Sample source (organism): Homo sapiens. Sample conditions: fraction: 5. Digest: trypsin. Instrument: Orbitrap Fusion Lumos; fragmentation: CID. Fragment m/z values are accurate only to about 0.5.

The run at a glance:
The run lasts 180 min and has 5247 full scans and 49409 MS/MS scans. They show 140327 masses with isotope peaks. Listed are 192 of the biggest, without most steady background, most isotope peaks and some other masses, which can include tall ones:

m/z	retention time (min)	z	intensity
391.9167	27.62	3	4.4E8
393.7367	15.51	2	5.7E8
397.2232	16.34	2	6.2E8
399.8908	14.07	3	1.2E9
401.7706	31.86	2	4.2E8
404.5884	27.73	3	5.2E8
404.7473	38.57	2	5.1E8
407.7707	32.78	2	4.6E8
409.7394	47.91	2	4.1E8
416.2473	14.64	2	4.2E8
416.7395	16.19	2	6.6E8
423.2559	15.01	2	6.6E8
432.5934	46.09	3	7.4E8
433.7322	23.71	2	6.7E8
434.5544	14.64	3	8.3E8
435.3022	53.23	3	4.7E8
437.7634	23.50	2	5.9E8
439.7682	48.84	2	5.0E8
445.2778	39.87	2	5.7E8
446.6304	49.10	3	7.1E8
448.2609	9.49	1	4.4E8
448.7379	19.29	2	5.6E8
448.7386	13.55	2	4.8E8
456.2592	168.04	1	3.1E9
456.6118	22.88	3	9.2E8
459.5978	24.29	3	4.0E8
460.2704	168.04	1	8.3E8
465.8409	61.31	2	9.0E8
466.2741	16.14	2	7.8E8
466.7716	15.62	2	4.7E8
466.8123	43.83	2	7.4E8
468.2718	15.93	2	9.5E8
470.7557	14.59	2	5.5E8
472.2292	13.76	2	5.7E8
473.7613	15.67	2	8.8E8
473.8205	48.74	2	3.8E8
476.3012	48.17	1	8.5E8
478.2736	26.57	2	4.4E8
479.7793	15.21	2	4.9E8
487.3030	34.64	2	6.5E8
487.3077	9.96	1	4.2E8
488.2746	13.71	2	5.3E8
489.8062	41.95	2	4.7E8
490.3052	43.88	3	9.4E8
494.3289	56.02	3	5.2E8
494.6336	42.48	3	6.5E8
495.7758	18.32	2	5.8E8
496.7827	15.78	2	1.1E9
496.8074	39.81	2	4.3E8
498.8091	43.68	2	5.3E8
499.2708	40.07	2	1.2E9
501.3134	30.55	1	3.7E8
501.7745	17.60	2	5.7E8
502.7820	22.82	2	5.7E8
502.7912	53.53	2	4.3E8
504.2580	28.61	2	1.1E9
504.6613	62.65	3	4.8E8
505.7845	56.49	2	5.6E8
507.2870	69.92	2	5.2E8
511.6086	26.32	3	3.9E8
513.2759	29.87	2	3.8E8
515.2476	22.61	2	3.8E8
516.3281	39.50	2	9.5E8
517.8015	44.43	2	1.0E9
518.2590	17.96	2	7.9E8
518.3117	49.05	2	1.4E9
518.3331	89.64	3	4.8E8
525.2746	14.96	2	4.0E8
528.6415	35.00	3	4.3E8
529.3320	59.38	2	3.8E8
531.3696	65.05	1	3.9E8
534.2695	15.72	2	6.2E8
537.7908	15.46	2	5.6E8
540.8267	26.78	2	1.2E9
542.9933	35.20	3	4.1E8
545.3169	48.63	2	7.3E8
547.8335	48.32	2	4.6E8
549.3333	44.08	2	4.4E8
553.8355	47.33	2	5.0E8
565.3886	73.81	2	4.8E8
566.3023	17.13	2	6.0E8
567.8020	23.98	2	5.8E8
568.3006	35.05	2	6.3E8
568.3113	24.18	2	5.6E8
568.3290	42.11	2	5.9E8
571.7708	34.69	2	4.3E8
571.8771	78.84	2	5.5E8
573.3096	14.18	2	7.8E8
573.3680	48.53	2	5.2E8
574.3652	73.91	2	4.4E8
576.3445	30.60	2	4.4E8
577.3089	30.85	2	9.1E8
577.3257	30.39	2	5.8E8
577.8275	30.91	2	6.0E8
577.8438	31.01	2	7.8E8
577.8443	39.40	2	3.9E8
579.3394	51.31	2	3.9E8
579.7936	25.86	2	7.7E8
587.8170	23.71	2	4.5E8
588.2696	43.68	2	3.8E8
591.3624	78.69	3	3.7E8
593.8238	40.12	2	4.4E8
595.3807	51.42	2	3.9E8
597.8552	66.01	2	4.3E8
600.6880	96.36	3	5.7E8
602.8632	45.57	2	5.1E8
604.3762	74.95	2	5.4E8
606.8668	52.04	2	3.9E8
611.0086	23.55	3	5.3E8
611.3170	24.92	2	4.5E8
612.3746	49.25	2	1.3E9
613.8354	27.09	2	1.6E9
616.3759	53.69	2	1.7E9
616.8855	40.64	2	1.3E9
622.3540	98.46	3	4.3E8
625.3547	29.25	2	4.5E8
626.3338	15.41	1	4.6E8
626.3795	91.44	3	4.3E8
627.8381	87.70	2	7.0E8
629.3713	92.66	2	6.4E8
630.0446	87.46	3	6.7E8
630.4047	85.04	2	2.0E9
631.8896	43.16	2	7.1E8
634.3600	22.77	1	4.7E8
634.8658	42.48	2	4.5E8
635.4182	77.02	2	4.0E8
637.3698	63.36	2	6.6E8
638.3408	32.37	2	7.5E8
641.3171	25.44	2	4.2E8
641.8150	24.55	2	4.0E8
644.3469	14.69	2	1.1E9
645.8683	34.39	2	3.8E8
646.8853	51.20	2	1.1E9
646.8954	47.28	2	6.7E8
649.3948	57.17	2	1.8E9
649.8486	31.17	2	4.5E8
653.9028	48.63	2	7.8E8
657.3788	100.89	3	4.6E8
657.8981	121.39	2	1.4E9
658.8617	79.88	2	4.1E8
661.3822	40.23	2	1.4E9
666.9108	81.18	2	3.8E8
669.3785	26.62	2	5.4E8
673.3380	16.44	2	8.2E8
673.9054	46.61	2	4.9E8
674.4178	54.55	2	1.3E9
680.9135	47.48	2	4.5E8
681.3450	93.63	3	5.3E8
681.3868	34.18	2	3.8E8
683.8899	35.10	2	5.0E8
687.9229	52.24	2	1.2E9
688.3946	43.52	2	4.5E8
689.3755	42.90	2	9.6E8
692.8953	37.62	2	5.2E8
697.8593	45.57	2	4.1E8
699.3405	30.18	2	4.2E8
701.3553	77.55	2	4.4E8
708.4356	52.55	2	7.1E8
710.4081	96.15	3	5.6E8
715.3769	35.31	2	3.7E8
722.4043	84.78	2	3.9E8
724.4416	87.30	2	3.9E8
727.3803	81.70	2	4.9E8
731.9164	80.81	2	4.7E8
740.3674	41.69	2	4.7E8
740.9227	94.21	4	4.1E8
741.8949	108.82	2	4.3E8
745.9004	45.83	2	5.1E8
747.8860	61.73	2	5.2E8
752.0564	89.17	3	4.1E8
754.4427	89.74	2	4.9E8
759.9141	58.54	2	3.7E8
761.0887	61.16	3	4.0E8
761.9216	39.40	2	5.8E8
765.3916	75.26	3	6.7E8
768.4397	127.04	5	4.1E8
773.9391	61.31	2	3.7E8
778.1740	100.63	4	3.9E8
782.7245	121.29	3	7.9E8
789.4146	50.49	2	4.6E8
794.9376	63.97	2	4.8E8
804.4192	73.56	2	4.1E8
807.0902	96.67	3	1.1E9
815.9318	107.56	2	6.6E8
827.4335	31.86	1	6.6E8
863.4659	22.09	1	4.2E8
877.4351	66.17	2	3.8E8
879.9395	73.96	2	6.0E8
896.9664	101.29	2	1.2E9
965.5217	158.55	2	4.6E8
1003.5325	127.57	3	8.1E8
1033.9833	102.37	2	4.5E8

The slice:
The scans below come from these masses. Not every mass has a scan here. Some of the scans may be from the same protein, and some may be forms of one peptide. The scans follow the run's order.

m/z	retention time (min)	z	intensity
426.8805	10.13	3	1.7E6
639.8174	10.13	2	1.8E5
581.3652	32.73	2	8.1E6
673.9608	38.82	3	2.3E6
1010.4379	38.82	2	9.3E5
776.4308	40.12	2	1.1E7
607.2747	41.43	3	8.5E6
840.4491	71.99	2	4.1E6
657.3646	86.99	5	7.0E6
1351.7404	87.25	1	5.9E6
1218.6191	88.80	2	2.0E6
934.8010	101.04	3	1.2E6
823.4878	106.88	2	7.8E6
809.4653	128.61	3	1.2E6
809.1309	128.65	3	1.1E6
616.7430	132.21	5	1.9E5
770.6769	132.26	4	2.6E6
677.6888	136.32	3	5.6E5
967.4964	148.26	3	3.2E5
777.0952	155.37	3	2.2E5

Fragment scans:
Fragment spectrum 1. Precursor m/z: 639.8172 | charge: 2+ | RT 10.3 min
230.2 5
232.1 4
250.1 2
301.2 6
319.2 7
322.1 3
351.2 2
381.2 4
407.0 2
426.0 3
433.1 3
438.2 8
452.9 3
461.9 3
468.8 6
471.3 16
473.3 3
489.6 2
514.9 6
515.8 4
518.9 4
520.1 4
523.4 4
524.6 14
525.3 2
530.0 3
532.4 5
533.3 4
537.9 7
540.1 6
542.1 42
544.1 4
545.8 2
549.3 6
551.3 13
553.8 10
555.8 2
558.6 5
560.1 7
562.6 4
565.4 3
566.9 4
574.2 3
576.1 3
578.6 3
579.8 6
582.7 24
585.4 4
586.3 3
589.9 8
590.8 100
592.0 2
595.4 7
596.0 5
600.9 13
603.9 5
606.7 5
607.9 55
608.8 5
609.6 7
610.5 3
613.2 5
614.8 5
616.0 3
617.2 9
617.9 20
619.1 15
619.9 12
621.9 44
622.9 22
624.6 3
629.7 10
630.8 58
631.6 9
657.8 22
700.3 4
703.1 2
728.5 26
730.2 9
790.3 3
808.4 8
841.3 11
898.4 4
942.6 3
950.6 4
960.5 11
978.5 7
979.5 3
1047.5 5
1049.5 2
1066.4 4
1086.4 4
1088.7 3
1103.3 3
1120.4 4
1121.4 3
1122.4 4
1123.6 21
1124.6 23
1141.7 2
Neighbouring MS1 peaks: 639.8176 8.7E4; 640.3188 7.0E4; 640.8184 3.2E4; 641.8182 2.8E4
Best candidate: [TMT6plex]-AHYETEGSR
Certainty: strong
Source protein: Nuclear factor of activated T-cells, cytoplasmic 1 (NFATC1, O95644) (or a close relative)
Peak annotations:
ion	m/z
y3	319.2
b2	438.2
prec-H2O++	630.8
b4	730.2
y7	841.3
b6	960.5
b8-H2O	1086.4

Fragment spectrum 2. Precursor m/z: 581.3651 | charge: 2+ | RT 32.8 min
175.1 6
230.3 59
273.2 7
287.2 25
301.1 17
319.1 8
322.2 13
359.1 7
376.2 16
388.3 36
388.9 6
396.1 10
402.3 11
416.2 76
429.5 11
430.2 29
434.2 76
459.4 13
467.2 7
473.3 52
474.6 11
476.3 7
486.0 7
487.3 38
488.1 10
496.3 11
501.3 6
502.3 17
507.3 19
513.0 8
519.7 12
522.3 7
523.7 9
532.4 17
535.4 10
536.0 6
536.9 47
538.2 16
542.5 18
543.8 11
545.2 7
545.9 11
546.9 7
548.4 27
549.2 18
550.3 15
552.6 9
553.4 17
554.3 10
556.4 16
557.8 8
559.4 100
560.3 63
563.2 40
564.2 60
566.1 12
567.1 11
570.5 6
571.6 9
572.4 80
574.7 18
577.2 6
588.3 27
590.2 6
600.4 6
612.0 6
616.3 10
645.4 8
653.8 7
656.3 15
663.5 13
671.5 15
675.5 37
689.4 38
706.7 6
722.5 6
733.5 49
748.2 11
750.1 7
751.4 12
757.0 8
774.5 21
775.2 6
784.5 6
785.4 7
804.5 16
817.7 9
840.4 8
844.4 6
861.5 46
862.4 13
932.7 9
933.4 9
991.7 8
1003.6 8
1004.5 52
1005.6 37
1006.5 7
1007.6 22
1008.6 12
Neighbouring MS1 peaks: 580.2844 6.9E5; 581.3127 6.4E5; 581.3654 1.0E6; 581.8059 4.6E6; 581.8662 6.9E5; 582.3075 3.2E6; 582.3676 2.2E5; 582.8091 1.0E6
Best candidate: [TMT6plex]-ASVTTPK[TMT6plex]
Certainty: very strong
Source protein: E3 ubiquitin-protein ligase HERC2 (HERC2, O95714)
Peak annotations:
ion	m/z
a1	273.2
b1	301.1
y1	376.2
b2	388.3
y2	473.3
b3	487.3
b3 isotope	488.1
y3-H2O	556.4
prec-H2O++	572.4
b4	588.3
y4	675.5
b5	689.4
y5	774.5
y6-NH3	844.4
y6	861.5
y6 isotope	862.4

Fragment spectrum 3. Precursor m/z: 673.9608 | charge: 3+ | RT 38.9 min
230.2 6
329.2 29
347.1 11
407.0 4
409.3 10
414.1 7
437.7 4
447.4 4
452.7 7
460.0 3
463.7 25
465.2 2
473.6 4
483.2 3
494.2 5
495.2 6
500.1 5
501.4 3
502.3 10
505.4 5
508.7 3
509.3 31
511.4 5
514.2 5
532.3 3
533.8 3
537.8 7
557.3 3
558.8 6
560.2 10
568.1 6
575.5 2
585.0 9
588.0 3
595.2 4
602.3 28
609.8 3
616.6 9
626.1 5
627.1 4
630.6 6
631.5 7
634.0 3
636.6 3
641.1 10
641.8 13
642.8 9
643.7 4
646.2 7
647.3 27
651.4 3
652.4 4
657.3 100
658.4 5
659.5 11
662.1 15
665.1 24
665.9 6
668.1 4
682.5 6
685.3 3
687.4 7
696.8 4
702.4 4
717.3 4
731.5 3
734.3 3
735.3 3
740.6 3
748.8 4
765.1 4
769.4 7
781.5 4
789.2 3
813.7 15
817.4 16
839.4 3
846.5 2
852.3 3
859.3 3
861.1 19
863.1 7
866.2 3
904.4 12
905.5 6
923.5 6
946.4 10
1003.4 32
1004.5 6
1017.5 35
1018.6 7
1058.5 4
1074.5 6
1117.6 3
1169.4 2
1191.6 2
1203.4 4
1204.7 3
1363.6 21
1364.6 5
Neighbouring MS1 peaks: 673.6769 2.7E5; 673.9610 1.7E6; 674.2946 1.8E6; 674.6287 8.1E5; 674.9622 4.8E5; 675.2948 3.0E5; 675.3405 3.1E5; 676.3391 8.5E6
Best candidate: [TMT6plex]-C[Carbamidomethyl]QEPC[Carbamidomethyl]IGEC[Carbamidomethyl]PPC[Carbamidomethyl]QR
Certainty: very strong
Source protein: NFX1-type zinc finger-containing protein 1 (ZNFX1, Q9P2E3)
Peak annotations:
ion	m/z
y5++	329.2
y6++	409.3
y8++	502.3
b6++	509.3
b7++	537.8
y9++	558.8
y4	560.2
b8++	602.3
b3	647.3
y5	657.3
y5 isotope	658.4
y11++	687.4
y6	817.4
b5	904.4
b5 isotope	905.5
y7	946.4
y8	1003.4
y8 isotope	1004.5
b6	1017.5
b6 isotope	1018.6
b7	1074.5
b9	1363.6
b9 isotope	1364.6

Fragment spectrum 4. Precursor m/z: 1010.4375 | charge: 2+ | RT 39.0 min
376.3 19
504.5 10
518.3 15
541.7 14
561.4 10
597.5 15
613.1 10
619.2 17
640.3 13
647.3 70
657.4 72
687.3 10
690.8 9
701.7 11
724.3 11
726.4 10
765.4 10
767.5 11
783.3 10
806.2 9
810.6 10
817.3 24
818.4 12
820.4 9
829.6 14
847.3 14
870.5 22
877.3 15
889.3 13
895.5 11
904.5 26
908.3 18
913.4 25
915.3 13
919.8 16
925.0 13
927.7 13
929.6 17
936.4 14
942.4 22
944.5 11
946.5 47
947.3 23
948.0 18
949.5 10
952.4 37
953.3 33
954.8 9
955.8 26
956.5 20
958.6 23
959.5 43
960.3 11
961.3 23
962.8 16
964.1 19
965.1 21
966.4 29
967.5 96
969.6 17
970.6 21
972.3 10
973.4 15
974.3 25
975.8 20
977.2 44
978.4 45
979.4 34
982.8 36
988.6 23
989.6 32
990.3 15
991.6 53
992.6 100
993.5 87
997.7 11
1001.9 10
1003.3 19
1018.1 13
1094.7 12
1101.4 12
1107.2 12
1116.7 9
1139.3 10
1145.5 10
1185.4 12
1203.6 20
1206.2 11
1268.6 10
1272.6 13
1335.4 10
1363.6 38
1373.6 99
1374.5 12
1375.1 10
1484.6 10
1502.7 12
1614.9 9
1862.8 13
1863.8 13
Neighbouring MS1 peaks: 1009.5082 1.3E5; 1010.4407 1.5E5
The same neutral mass as scan 3, in a different charge state and at about the same time. Recurring here: scan 3's b3, b5, b9, y5, y6, y7, y8 and y11++.
Best candidate: [TMT6plex]-C[Carbamidomethyl]QEPC[Carbamidomethyl]IGEC[Carbamidomethyl]PPC[Carbamidomethyl]QR
Certainty: very strong
Source protein: NFX1-type zinc finger-containing protein 1 (ZNFX1, Q9P2E3)
Peak annotations:
ion	m/z
b2	518.3
a3	619.2
y5-NH3	640.3
b3	647.3
y5	657.4
y11++	687.3
b4-H2O	726.4
y6	817.3
y6 isotope	818.4
b5	904.5
y7	946.5
y8	1003.3
y9	1116.7
b8	1203.6
b9	1363.6
y11	1373.6
y11 isotope	1374.5
y12-H2O	1484.6
y12	1502.7

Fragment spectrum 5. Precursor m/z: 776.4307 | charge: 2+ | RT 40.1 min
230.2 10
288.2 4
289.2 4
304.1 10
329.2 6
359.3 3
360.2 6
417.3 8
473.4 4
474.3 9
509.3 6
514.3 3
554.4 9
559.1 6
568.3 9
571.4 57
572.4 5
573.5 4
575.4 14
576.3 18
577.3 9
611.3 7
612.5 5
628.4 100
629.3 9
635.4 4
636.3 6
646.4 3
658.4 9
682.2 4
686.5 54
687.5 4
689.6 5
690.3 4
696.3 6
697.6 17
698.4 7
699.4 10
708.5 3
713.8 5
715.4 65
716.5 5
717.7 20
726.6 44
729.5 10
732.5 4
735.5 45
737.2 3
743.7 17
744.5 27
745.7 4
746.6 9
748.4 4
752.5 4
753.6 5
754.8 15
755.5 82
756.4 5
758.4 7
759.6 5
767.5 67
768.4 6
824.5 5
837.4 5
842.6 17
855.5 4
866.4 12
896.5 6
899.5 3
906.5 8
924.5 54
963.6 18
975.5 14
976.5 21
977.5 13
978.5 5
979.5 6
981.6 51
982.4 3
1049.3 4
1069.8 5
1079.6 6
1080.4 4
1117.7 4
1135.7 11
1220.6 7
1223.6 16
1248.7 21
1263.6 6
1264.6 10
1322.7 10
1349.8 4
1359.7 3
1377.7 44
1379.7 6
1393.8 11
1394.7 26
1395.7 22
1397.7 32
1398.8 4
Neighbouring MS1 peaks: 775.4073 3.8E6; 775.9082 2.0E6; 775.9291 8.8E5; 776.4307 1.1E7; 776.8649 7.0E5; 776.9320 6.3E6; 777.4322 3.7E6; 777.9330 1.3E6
Best candidate: [TMT6plex]-VK[TMT6plex]C[Trioxidation]SGPGLER
Certainty: strong
Source protein: Filamin-A (FLNA, P21333)
Peak annotations:
ion	m/z
y2	304.1
b1	329.2
y3	417.3
y4	474.3
y5-NH3	554.4
b7++	568.3
y5	571.4
y5 isotope	572.4
y6-NH3	611.3
y6	628.4
y6 isotope	629.3
a2	658.4
b2	686.5
b2 isotope	687.5
y7	715.4
y7 isotope	716.5
prec-H2O++	767.5
b3	837.4
y8	866.4
a4	896.5
b4-H2O	906.5
b4	924.5
b5-H2O	963.6
b5	981.6
b5 isotope	982.4
b7-H2O	1117.7
b7	1135.7
y9	1223.6
b8	1248.7
a9	1349.8
b9-H2O	1359.7
b9	1377.7

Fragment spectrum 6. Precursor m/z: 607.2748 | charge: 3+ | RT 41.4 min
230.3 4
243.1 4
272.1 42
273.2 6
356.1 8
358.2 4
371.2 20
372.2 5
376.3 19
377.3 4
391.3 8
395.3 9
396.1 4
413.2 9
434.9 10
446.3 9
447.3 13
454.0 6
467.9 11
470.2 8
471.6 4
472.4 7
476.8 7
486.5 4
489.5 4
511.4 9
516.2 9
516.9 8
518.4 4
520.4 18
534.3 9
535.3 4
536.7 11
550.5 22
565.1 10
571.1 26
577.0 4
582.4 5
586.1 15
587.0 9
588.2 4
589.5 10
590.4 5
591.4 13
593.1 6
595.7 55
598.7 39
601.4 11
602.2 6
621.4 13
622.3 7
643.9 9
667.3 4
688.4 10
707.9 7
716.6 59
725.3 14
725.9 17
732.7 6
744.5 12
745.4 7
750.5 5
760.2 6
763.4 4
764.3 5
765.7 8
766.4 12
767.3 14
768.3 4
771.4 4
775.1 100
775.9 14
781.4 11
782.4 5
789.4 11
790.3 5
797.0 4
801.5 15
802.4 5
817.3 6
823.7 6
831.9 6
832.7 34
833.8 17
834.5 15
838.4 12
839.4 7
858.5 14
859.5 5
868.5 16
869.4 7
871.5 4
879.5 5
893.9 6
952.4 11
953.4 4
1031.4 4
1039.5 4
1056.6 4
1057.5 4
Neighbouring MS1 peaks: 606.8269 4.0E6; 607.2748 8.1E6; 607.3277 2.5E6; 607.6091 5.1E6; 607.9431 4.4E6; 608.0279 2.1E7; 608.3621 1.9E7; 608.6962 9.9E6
Best candidate: [TMT6plex]-DN[Deamidated]GNGTYSC[Carbamidomethyl]SYVPR
Certainty: weak
Other contenders: [TMT6plex]-DNGN[Deamidated]GTYSC[Carbamidomethyl]SYVPR (weak)
Source protein: Filamin-A (FLNA, P21333)
Peak annotations, assuming the first:
ion	m/z
y2	272.1
y3	371.2
y3 isotope	372.2
y7++	434.9
b7-H2O++	467.9
b8-H2O++	511.4
y8++ or y4-H2O	516.2
b8++	520.4
y4	534.3
y4 isotope	535.3
b9-H2O++	591.4
y10++	595.7
prec-H2O+++	601.4
y5	621.4
y5 isotope	622.3
b5	688.4
b11-H2O++	716.6
b11++	725.3
b6-H2O	771.4
b12++	775.1
y6	781.4
y6 isotope	782.4
b6	789.4
b6 isotope	790.3
y7	868.5
y7 isotope	869.4
b7	952.4
b7 isotope	953.4
y8	1031.4
b8	1039.5

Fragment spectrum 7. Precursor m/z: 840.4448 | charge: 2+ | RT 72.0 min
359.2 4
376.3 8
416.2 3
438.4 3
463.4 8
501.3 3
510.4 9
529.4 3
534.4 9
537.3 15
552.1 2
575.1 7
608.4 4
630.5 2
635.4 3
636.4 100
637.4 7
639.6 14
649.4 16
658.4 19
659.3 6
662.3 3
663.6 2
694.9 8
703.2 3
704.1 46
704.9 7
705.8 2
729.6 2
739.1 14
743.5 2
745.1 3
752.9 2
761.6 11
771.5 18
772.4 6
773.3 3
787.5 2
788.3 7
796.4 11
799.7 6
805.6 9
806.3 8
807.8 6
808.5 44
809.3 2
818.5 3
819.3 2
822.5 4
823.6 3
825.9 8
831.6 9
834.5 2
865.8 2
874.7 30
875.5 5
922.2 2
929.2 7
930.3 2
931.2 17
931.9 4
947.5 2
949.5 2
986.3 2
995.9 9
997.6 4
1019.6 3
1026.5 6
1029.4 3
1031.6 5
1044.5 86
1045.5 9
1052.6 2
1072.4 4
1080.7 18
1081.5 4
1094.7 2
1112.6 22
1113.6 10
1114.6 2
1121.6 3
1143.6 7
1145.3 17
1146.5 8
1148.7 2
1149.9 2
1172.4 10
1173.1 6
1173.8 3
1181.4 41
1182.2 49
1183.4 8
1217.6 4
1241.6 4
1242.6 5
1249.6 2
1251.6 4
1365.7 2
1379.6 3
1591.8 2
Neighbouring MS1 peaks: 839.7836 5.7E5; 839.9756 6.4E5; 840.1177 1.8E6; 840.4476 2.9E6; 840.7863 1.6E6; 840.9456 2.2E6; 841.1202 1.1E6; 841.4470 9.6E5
Best candidate: [TMT6plex]-AHVVPC[Trioxidation]FDASK[TMT6plex]
Certainty: strong
Source protein: Filamin-A (FLNA, P21333)
Peak annotations:
ion	m/z
y1-NH3	359.2
y1	376.3
b2	438.4
y2	463.4
y3	534.4
b3	537.3
a4	608.4
b4	636.4
b4 isotope	637.4
y4	649.4
y5	796.4
prec-H2O++	831.6
y6	947.5
y7-H2O	1026.5
b7	1031.6
y7	1044.5
y7 isotope	1045.5
y8	1143.6
b9	1217.6
y9	1242.6
y10	1379.6

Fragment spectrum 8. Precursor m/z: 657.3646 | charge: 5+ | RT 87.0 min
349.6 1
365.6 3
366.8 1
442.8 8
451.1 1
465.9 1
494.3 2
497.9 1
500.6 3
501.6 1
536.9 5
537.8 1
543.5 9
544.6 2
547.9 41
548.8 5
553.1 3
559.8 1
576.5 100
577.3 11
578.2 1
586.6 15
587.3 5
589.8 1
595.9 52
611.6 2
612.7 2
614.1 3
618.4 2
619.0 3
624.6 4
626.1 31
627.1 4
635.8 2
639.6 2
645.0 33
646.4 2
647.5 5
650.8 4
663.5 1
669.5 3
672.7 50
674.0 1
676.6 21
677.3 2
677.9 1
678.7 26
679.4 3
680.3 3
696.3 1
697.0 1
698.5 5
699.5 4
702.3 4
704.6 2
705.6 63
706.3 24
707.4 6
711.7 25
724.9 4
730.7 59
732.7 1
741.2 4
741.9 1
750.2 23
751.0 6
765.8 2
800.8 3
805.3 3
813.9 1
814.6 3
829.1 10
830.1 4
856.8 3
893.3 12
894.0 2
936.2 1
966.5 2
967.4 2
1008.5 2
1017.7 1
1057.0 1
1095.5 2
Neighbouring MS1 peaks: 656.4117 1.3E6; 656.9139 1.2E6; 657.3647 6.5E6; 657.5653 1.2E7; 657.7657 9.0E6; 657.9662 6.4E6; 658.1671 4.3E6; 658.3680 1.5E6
Best candidate: [TMT6plex]-YK[TMT6plex]GQHVPGSPFQFTVGPLGEGGAHK[TMT6plex]
Certainty: very strong
Source protein: Filamin-A (FLNA, P21333)
Peak annotations:
ion	m/z
y9++	547.9
y10++	576.5
b6++	586.6
b12+++	595.9
y11++	626.1
b13+++	645.0
y18+++	672.7
y12++	676.6
b14+++	678.7
y5	698.5
b15+++	711.7
b16+++	730.7
y13++	750.2
b11++	829.1
b12++	893.3

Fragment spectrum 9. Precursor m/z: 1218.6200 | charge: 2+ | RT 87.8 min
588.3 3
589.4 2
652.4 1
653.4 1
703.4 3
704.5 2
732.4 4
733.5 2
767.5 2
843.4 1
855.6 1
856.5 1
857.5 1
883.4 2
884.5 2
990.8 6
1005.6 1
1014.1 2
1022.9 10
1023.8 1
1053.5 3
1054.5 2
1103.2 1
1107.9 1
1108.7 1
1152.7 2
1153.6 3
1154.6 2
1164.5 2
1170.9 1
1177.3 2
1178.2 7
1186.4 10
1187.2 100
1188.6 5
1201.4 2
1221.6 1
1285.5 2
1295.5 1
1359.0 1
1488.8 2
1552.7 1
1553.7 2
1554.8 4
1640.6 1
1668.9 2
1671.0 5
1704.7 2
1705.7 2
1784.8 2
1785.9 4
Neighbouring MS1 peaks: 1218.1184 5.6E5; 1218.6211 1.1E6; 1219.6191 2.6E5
Best candidate: unassigned

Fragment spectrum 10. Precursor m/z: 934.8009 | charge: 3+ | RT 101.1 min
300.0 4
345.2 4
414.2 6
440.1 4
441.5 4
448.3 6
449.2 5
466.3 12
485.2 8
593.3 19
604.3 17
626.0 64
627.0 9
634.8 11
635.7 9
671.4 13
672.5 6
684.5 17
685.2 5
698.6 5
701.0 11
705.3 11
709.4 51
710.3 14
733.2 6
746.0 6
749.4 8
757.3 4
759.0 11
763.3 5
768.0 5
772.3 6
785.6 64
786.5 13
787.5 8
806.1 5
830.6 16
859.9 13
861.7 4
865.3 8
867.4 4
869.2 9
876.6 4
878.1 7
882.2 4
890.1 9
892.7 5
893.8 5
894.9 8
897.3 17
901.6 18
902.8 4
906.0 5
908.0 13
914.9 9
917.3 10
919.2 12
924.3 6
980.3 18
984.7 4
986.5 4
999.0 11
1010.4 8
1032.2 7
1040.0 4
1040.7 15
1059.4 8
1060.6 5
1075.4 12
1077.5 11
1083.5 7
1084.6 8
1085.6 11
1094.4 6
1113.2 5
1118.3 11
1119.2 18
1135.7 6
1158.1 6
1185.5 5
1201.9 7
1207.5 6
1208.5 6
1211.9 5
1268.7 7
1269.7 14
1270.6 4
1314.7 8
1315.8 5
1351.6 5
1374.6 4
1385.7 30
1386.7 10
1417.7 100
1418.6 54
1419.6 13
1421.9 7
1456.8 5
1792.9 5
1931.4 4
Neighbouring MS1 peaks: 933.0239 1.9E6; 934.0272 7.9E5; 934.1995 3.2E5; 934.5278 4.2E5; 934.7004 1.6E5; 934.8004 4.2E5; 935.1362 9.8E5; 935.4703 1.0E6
Best candidate: [TMT6plex]-TININPSDTTVPLLNDC[Carbamidomethyl]TEYHR
Certainty: very strong
Source protein: E3 ubiquitin-protein ligase HERC2 (HERC2, O95714)
Peak annotations:
ion	m/z
b7++	485.2
b9++	593.3
y4	604.3
b4	671.4
b4 isotope	672.5
b11-H2O++	684.5
y5	705.3
y11++	709.4
y12++	759.0
b5	785.6
b5 isotope	786.5
y14++	859.9
y6	865.3
y15++	917.3
y7	980.3
b17-H2O++	1040.7
b8	1084.6
y8	1094.4
b9	1185.5
y9	1207.5
b10-H2O	1268.7
b10-NH3	1269.7
b10-NH3 isotope	1270.6
b21++	1314.7
b11	1385.7
b11 isotope	1386.7
y11	1417.7
y11 isotope	1418.6

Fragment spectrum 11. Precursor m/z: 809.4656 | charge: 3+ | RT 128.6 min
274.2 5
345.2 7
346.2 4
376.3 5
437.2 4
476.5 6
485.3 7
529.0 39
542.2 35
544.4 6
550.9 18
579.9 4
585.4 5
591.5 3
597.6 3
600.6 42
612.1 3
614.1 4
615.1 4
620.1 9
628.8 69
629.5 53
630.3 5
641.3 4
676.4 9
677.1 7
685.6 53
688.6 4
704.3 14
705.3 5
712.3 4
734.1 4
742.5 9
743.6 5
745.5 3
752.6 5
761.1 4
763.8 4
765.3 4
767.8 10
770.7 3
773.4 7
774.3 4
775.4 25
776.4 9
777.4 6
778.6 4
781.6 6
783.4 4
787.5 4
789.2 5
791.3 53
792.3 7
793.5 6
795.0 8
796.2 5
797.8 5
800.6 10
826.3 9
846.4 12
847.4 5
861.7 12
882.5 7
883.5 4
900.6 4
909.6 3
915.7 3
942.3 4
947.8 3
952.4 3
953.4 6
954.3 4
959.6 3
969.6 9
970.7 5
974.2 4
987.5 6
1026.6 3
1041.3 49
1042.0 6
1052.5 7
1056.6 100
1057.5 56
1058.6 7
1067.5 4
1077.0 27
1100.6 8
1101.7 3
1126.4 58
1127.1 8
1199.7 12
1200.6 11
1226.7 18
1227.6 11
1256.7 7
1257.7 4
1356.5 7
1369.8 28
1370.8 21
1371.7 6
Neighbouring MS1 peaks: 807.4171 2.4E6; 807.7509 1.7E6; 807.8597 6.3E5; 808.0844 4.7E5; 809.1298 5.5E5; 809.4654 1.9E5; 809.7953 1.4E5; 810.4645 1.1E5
Best candidate: [TMT6plex]-LTAINGTSLVGLPLAAC[Carbamidomethyl]QAAVR picked at isotope +1
Certainty: very strong
Source protein: Amyloid-beta A4 precursor protein-binding family A member 3 (APBA3, O96018)
Peak annotations:
ion	m/z
y2	274.2
y3	345.2
y10++	529.0
y5	544.4
b9++	550.9
y11++	585.4
b11-H2O++	620.1
b11++	628.8
b12-H2O++	676.4
b12++	685.6
y6	704.3
y6 isotope	705.3
b5	742.5
b5 isotope	743.6
y7	775.4
y7 isotope	776.4
b15++	826.3
y8	846.4
y8 isotope	847.4
b16++	861.7
b7-H2O	882.5
b7	900.6
b8-H2O	969.6
b8-H2O isotope	970.7
b8	987.5
b19++	1041.3
y21++	1042.0
y10	1056.6
y10 isotope	1057.5
b20++	1077.0
b9	1100.6
b9 isotope	1101.7
b21++	1126.4
b10	1199.7
b10 isotope	1200.6
y12	1226.7
y12 isotope	1227.6
b11	1256.7
b11 isotope	1257.7
b12	1369.8
b12 isotope	1370.8

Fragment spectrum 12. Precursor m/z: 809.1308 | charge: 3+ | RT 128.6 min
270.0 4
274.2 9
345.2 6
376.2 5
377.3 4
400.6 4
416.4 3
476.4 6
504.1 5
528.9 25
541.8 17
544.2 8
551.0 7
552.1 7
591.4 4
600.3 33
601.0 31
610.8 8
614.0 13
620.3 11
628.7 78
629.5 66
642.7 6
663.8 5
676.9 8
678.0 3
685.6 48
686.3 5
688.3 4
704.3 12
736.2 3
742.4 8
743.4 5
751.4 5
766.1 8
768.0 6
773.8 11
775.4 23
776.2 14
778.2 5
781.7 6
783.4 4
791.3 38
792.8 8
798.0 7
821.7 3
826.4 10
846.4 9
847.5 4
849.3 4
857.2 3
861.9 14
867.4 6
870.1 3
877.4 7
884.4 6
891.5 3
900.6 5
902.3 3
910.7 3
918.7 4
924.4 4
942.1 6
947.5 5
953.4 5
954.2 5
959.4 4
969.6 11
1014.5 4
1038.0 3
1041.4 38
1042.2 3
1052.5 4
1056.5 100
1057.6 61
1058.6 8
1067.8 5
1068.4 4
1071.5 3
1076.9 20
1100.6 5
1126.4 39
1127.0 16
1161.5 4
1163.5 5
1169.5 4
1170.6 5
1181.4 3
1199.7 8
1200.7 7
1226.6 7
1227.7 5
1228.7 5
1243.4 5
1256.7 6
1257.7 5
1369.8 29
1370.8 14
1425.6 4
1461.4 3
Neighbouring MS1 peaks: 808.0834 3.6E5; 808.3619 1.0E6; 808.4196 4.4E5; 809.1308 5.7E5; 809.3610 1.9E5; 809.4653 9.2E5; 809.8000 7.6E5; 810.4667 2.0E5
Best candidate: [TMT6plex]-LTAINGTSLVGLPLAAC[Carbamidomethyl]QAAVR
Certainty: very strong
Source protein: Amyloid-beta A4 precursor protein-binding family A member 3 (APBA3, O96018)
Peak annotations:
ion	m/z
y2	274.2
y3	345.2
y10++	528.9
b10++ or a4	600.3
y12++	614.0
b11++	628.7
b12++	685.6
y6-H2O	686.3
y6	704.3
b5	742.4
b5 isotope	743.4
y7	775.4
y7 isotope	776.2
b15++	826.4
y8	846.4
y8 isotope	847.5
b16++	861.9
b7	900.6
y9	959.4
b8-H2O	969.6
b19++	1041.4
y10	1056.5
y10 isotope	1057.6
b20++	1076.9
b9	1100.6
b21++	1126.4
y11	1169.5
b10	1199.7
b10 isotope	1200.7
y12	1226.6
y12 isotope	1227.7
b11	1256.7
b11 isotope	1257.7
b12	1369.8
b12 isotope	1370.8

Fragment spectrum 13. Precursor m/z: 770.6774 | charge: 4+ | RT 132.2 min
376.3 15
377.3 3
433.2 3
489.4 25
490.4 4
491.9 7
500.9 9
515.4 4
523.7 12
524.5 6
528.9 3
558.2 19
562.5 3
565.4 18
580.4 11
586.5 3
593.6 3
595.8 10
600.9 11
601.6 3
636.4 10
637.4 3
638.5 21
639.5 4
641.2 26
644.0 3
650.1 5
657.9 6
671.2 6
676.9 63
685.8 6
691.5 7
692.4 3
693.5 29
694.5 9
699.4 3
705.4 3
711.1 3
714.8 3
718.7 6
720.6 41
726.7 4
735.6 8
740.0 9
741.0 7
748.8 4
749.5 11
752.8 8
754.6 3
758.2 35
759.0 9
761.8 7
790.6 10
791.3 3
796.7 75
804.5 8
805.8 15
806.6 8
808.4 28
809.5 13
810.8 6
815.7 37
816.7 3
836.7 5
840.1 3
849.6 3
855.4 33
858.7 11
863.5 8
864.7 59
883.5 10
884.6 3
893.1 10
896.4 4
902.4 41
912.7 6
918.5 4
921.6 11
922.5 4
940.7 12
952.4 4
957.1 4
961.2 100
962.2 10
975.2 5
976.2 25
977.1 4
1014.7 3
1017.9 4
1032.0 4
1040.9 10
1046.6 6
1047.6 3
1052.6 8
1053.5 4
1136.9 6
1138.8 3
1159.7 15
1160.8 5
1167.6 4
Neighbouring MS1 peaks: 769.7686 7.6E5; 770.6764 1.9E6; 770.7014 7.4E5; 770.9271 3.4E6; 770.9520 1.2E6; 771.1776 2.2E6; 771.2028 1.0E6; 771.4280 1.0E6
Best candidate: [TMT6plex]-YIVNGSHEANK[TMT6plex]LQDMLDGFIK[TMT6plex]
Certainty: very strong
Source protein: Eukaryotic translation initiation factor 5 (EIF5, P55010)
Peak annotations:
ion	m/z
y1	376.3
y1 isotope	377.3
y2	489.4
y2 isotope	490.4
b7++	500.9
b11+++	558.2
b8++	565.4
b12+++	595.8
b9++	600.9
y3	636.4
y3 isotope	637.4
b13+++	638.5
b14+++	676.9
y4	693.5
y4 isotope	694.5
b15+++	720.6
y15+++	740.0
b16+++	758.2
b17+++	796.7
y5	808.4
y5 isotope	809.5
b18+++	815.7
b6	863.5
b19+++	864.7
y11++	883.5
b12++	893.1
b20+++	902.4
y6	921.6
y6 isotope	922.5
y12++	940.7
y13++	976.2
y14++	1040.9
y7	1052.6
y7 isotope	1053.5
y8	1167.6

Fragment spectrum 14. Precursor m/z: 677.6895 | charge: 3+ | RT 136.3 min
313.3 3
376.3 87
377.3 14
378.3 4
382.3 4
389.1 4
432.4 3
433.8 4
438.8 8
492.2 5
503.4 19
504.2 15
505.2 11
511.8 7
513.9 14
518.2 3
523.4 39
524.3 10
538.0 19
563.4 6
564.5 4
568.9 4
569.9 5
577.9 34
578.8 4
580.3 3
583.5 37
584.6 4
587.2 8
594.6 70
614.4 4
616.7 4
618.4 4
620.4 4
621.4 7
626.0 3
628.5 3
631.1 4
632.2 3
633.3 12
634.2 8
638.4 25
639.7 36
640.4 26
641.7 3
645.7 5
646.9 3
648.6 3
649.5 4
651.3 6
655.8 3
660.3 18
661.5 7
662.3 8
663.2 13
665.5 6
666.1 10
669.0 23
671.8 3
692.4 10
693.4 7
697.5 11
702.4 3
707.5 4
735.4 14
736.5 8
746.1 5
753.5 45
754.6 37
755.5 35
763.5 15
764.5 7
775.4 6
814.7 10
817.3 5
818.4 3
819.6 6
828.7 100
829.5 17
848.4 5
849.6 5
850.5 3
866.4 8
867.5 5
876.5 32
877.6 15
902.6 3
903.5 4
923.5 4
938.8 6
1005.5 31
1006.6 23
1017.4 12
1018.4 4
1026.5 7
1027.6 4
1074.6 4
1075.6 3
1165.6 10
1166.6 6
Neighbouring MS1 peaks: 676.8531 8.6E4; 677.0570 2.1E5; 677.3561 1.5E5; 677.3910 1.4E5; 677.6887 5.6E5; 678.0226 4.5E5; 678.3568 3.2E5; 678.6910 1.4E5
Best candidate: [TMT6plex]-YVAEALEC[Carbamidomethyl]LDDFK[TMT6plex]
Certainty: very strong
Source protein: WD and tetratricopeptide repeats protein 1 (WDTC1, Q8N5D0)
Peak annotations:
ion	m/z
y1	376.3
y1 isotope	377.3
b7++	503.4
y6++	513.9
y2	523.4
y2 isotope	524.3
b3	563.4
b8++	583.5
y3-H2O	620.4
y3-NH3	621.4
y3	638.4
b9++	639.7
b4	692.4
b10++	697.5
y4	753.5
b5	763.5
b5 isotope	764.5
b12++	828.7
b6	876.5
b6 isotope	877.6
b7	1005.5
b7 isotope	1006.6
y6	1026.5
y6 isotope	1027.6
b8	1165.6
b8 isotope	1166.6

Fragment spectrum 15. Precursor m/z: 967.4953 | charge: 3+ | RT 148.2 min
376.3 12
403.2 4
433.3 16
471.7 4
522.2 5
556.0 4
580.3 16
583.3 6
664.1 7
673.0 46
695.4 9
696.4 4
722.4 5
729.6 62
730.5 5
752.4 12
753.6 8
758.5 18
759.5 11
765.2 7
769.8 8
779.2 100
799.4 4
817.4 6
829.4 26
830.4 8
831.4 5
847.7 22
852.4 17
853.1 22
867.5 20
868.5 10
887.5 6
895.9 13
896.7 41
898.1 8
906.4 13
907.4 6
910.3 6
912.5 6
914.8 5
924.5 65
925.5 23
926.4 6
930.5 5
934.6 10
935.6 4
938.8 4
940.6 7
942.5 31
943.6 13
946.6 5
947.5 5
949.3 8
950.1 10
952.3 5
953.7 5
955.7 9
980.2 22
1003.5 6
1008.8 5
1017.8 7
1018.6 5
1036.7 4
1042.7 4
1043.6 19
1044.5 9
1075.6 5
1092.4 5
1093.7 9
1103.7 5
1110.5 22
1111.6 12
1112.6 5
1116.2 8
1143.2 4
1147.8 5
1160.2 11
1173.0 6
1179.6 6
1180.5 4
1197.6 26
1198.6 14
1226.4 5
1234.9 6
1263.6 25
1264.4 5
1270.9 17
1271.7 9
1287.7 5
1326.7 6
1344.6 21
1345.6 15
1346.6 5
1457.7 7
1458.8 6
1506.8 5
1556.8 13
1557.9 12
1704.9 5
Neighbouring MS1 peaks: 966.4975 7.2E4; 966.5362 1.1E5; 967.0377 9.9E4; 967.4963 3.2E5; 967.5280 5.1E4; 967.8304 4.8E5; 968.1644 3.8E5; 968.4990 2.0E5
Best candidate: [TMT6plex]-DAQTLALTDEGLVFSWGDGDFGK[TMT6plex]
Certainty: very strong
Source protein: E3 ubiquitin-protein ligase HERC2 (HERC2, O95714)
Peak annotations:
ion	m/z
y1	376.3
y2	433.3
y8++	556.0
y3	580.3
b11++	673.0
y4	695.4
y4 isotope	696.4
y11++	722.4
b12++	729.6
y5	752.4
b5	758.5
b5 isotope	759.5
y12++ or b13++	779.2
b6	829.4
b6 isotope	830.4
b14++	852.4
y6	867.5
y6 isotope	868.5
b15++	895.9
y7-H2O	906.4
y7	924.5
b7	942.5
b7 isotope	943.6
y16++ or b16-H2O++	980.2
y17++	1036.7
b8	1043.6
b8 isotope	1044.5
b19++	1103.7
y8	1110.5
y8 isotope	1111.6
y9	1197.6
y9 isotope	1198.6
b10	1287.7
y10 or b11	1344.6
b12	1457.7
b12 isotope	1458.8
y12 or b13	1556.8

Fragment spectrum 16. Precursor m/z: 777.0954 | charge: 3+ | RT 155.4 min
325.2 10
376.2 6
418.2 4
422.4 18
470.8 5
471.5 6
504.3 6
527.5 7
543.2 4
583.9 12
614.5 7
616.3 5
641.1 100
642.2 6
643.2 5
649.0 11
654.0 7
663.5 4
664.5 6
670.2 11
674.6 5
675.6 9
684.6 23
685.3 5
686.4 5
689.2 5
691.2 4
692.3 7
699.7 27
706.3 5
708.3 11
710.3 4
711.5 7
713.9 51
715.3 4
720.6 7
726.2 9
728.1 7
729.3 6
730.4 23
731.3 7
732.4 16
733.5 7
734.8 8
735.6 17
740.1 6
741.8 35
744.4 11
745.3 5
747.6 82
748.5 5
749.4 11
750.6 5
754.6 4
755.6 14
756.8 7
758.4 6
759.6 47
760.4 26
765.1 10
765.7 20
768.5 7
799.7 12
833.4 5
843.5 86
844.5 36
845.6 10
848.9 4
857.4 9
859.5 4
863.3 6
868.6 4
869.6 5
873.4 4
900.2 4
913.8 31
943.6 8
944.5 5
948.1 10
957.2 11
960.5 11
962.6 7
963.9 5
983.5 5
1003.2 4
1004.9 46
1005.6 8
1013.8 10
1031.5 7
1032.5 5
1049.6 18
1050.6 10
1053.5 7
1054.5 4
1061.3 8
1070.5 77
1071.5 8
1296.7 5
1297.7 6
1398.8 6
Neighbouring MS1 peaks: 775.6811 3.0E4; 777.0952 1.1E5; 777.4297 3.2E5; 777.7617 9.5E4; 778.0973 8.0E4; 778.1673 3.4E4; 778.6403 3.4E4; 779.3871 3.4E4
Best candidate: [TMT6plex]-VGSAADIPINISETDLSLLTA
Certainty: strong
Source protein: Filamin-A (FLNA, P21333)
Peak annotations:
ion	m/z
b7++	422.4
y5	504.3
b11++	641.1
b12-H2O++	675.6
b12++	684.6
b6	730.4
b6 isotope	731.3
y7	732.4
y7 isotope	733.5
b14++	799.7
y8	833.4
b7	843.5
b7 isotope	844.5
b15++	857.4
b16++	913.8
b17-H2O++	948.1
b17++	957.2
y9	962.6
b18-H2O++	1004.9
b18++	1013.8
y10	1049.6
y10 isotope	1050.6
b9	1053.5
b9 isotope	1054.5
b19-H2O++	1061.3
b19++	1070.5

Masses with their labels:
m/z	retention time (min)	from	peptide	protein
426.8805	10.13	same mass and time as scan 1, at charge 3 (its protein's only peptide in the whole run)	[TMT6plex]-AHYETEGSR	NFATC1 (or a close relative) (rests on one peptide)
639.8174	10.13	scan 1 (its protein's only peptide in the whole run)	[TMT6plex]-AHYETEGSR	NFATC1 (or a close relative) (rests on one peptide)
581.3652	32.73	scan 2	[TMT6plex]-ASVTTPK[TMT6plex]	HERC2
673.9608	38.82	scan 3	[TMT6plex]-C[Carbamidomethyl]QEPC[Carbamidomethyl]IGEC[Carbamidomethyl]PPC[Carbamidomethyl]QR	ZNFX1
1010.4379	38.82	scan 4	[TMT6plex]-C[Carbamidomethyl]QEPC[Carbamidomethyl]IGEC[Carbamidomethyl]PPC[Carbamidomethyl]QR	ZNFX1
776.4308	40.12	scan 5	[TMT6plex]-VK[TMT6plex]C[Trioxidation]SGPGLER	FLNA
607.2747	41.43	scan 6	[TMT6plex]-DN[Deamidated]GNGTYSC[Carbamidomethyl]SYVPR (site uncertain)	FLNA
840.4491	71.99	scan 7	[TMT6plex]-AHVVPC[Trioxidation]FDASK[TMT6plex]	FLNA
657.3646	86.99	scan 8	[TMT6plex]-YK[TMT6plex]GQHVPGSPFQFTVGPLGEGGAHK[TMT6plex]	FLNA
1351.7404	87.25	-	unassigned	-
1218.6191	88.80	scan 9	unassigned	-
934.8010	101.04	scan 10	[TMT6plex]-TININPSDTTVPLLNDC[Carbamidomethyl]TEYHR	HERC2
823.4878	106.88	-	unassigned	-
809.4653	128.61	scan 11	[TMT6plex]-LTAINGTSLVGLPLAAC[Carbamidomethyl]QAAVR picked at isotope +1	APBA3
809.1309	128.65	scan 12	[TMT6plex]-LTAINGTSLVGLPLAAC[Carbamidomethyl]QAAVR	APBA3
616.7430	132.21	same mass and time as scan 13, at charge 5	[TMT6plex]-YIVNGSHEANK[TMT6plex]LQDMLDGFIK[TMT6plex]	EIF5
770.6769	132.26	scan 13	[TMT6plex]-YIVNGSHEANK[TMT6plex]LQDMLDGFIK[TMT6plex]	EIF5
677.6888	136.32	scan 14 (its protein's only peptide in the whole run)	[TMT6plex]-YVAEALEC[Carbamidomethyl]LDDFK[TMT6plex]	WDTC1 (rests on one peptide)
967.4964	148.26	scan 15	[TMT6plex]-DAQTLALTDEGLVFSWGDGDFGK[TMT6plex]	HERC2
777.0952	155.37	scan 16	[TMT6plex]-VGSAADIPINISETDLSLLTA	FLNA

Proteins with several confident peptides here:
- Scans 2, 10 and 15: 3 peptides of E3 ubiquitin-protein ligase HERC2 (HERC2, O95714). These scans cover residues 2649-2655, 2865-2886 and 3162-3184 of its 4834 residues.
- Scans 5, 6, 7, 8 and 16: 5 peptides of Filamin-A (FLNA, P21333). These scans cover residues 725-738, 1152-1172, 1965-1985 and 2216-2240 of its 2647 residues.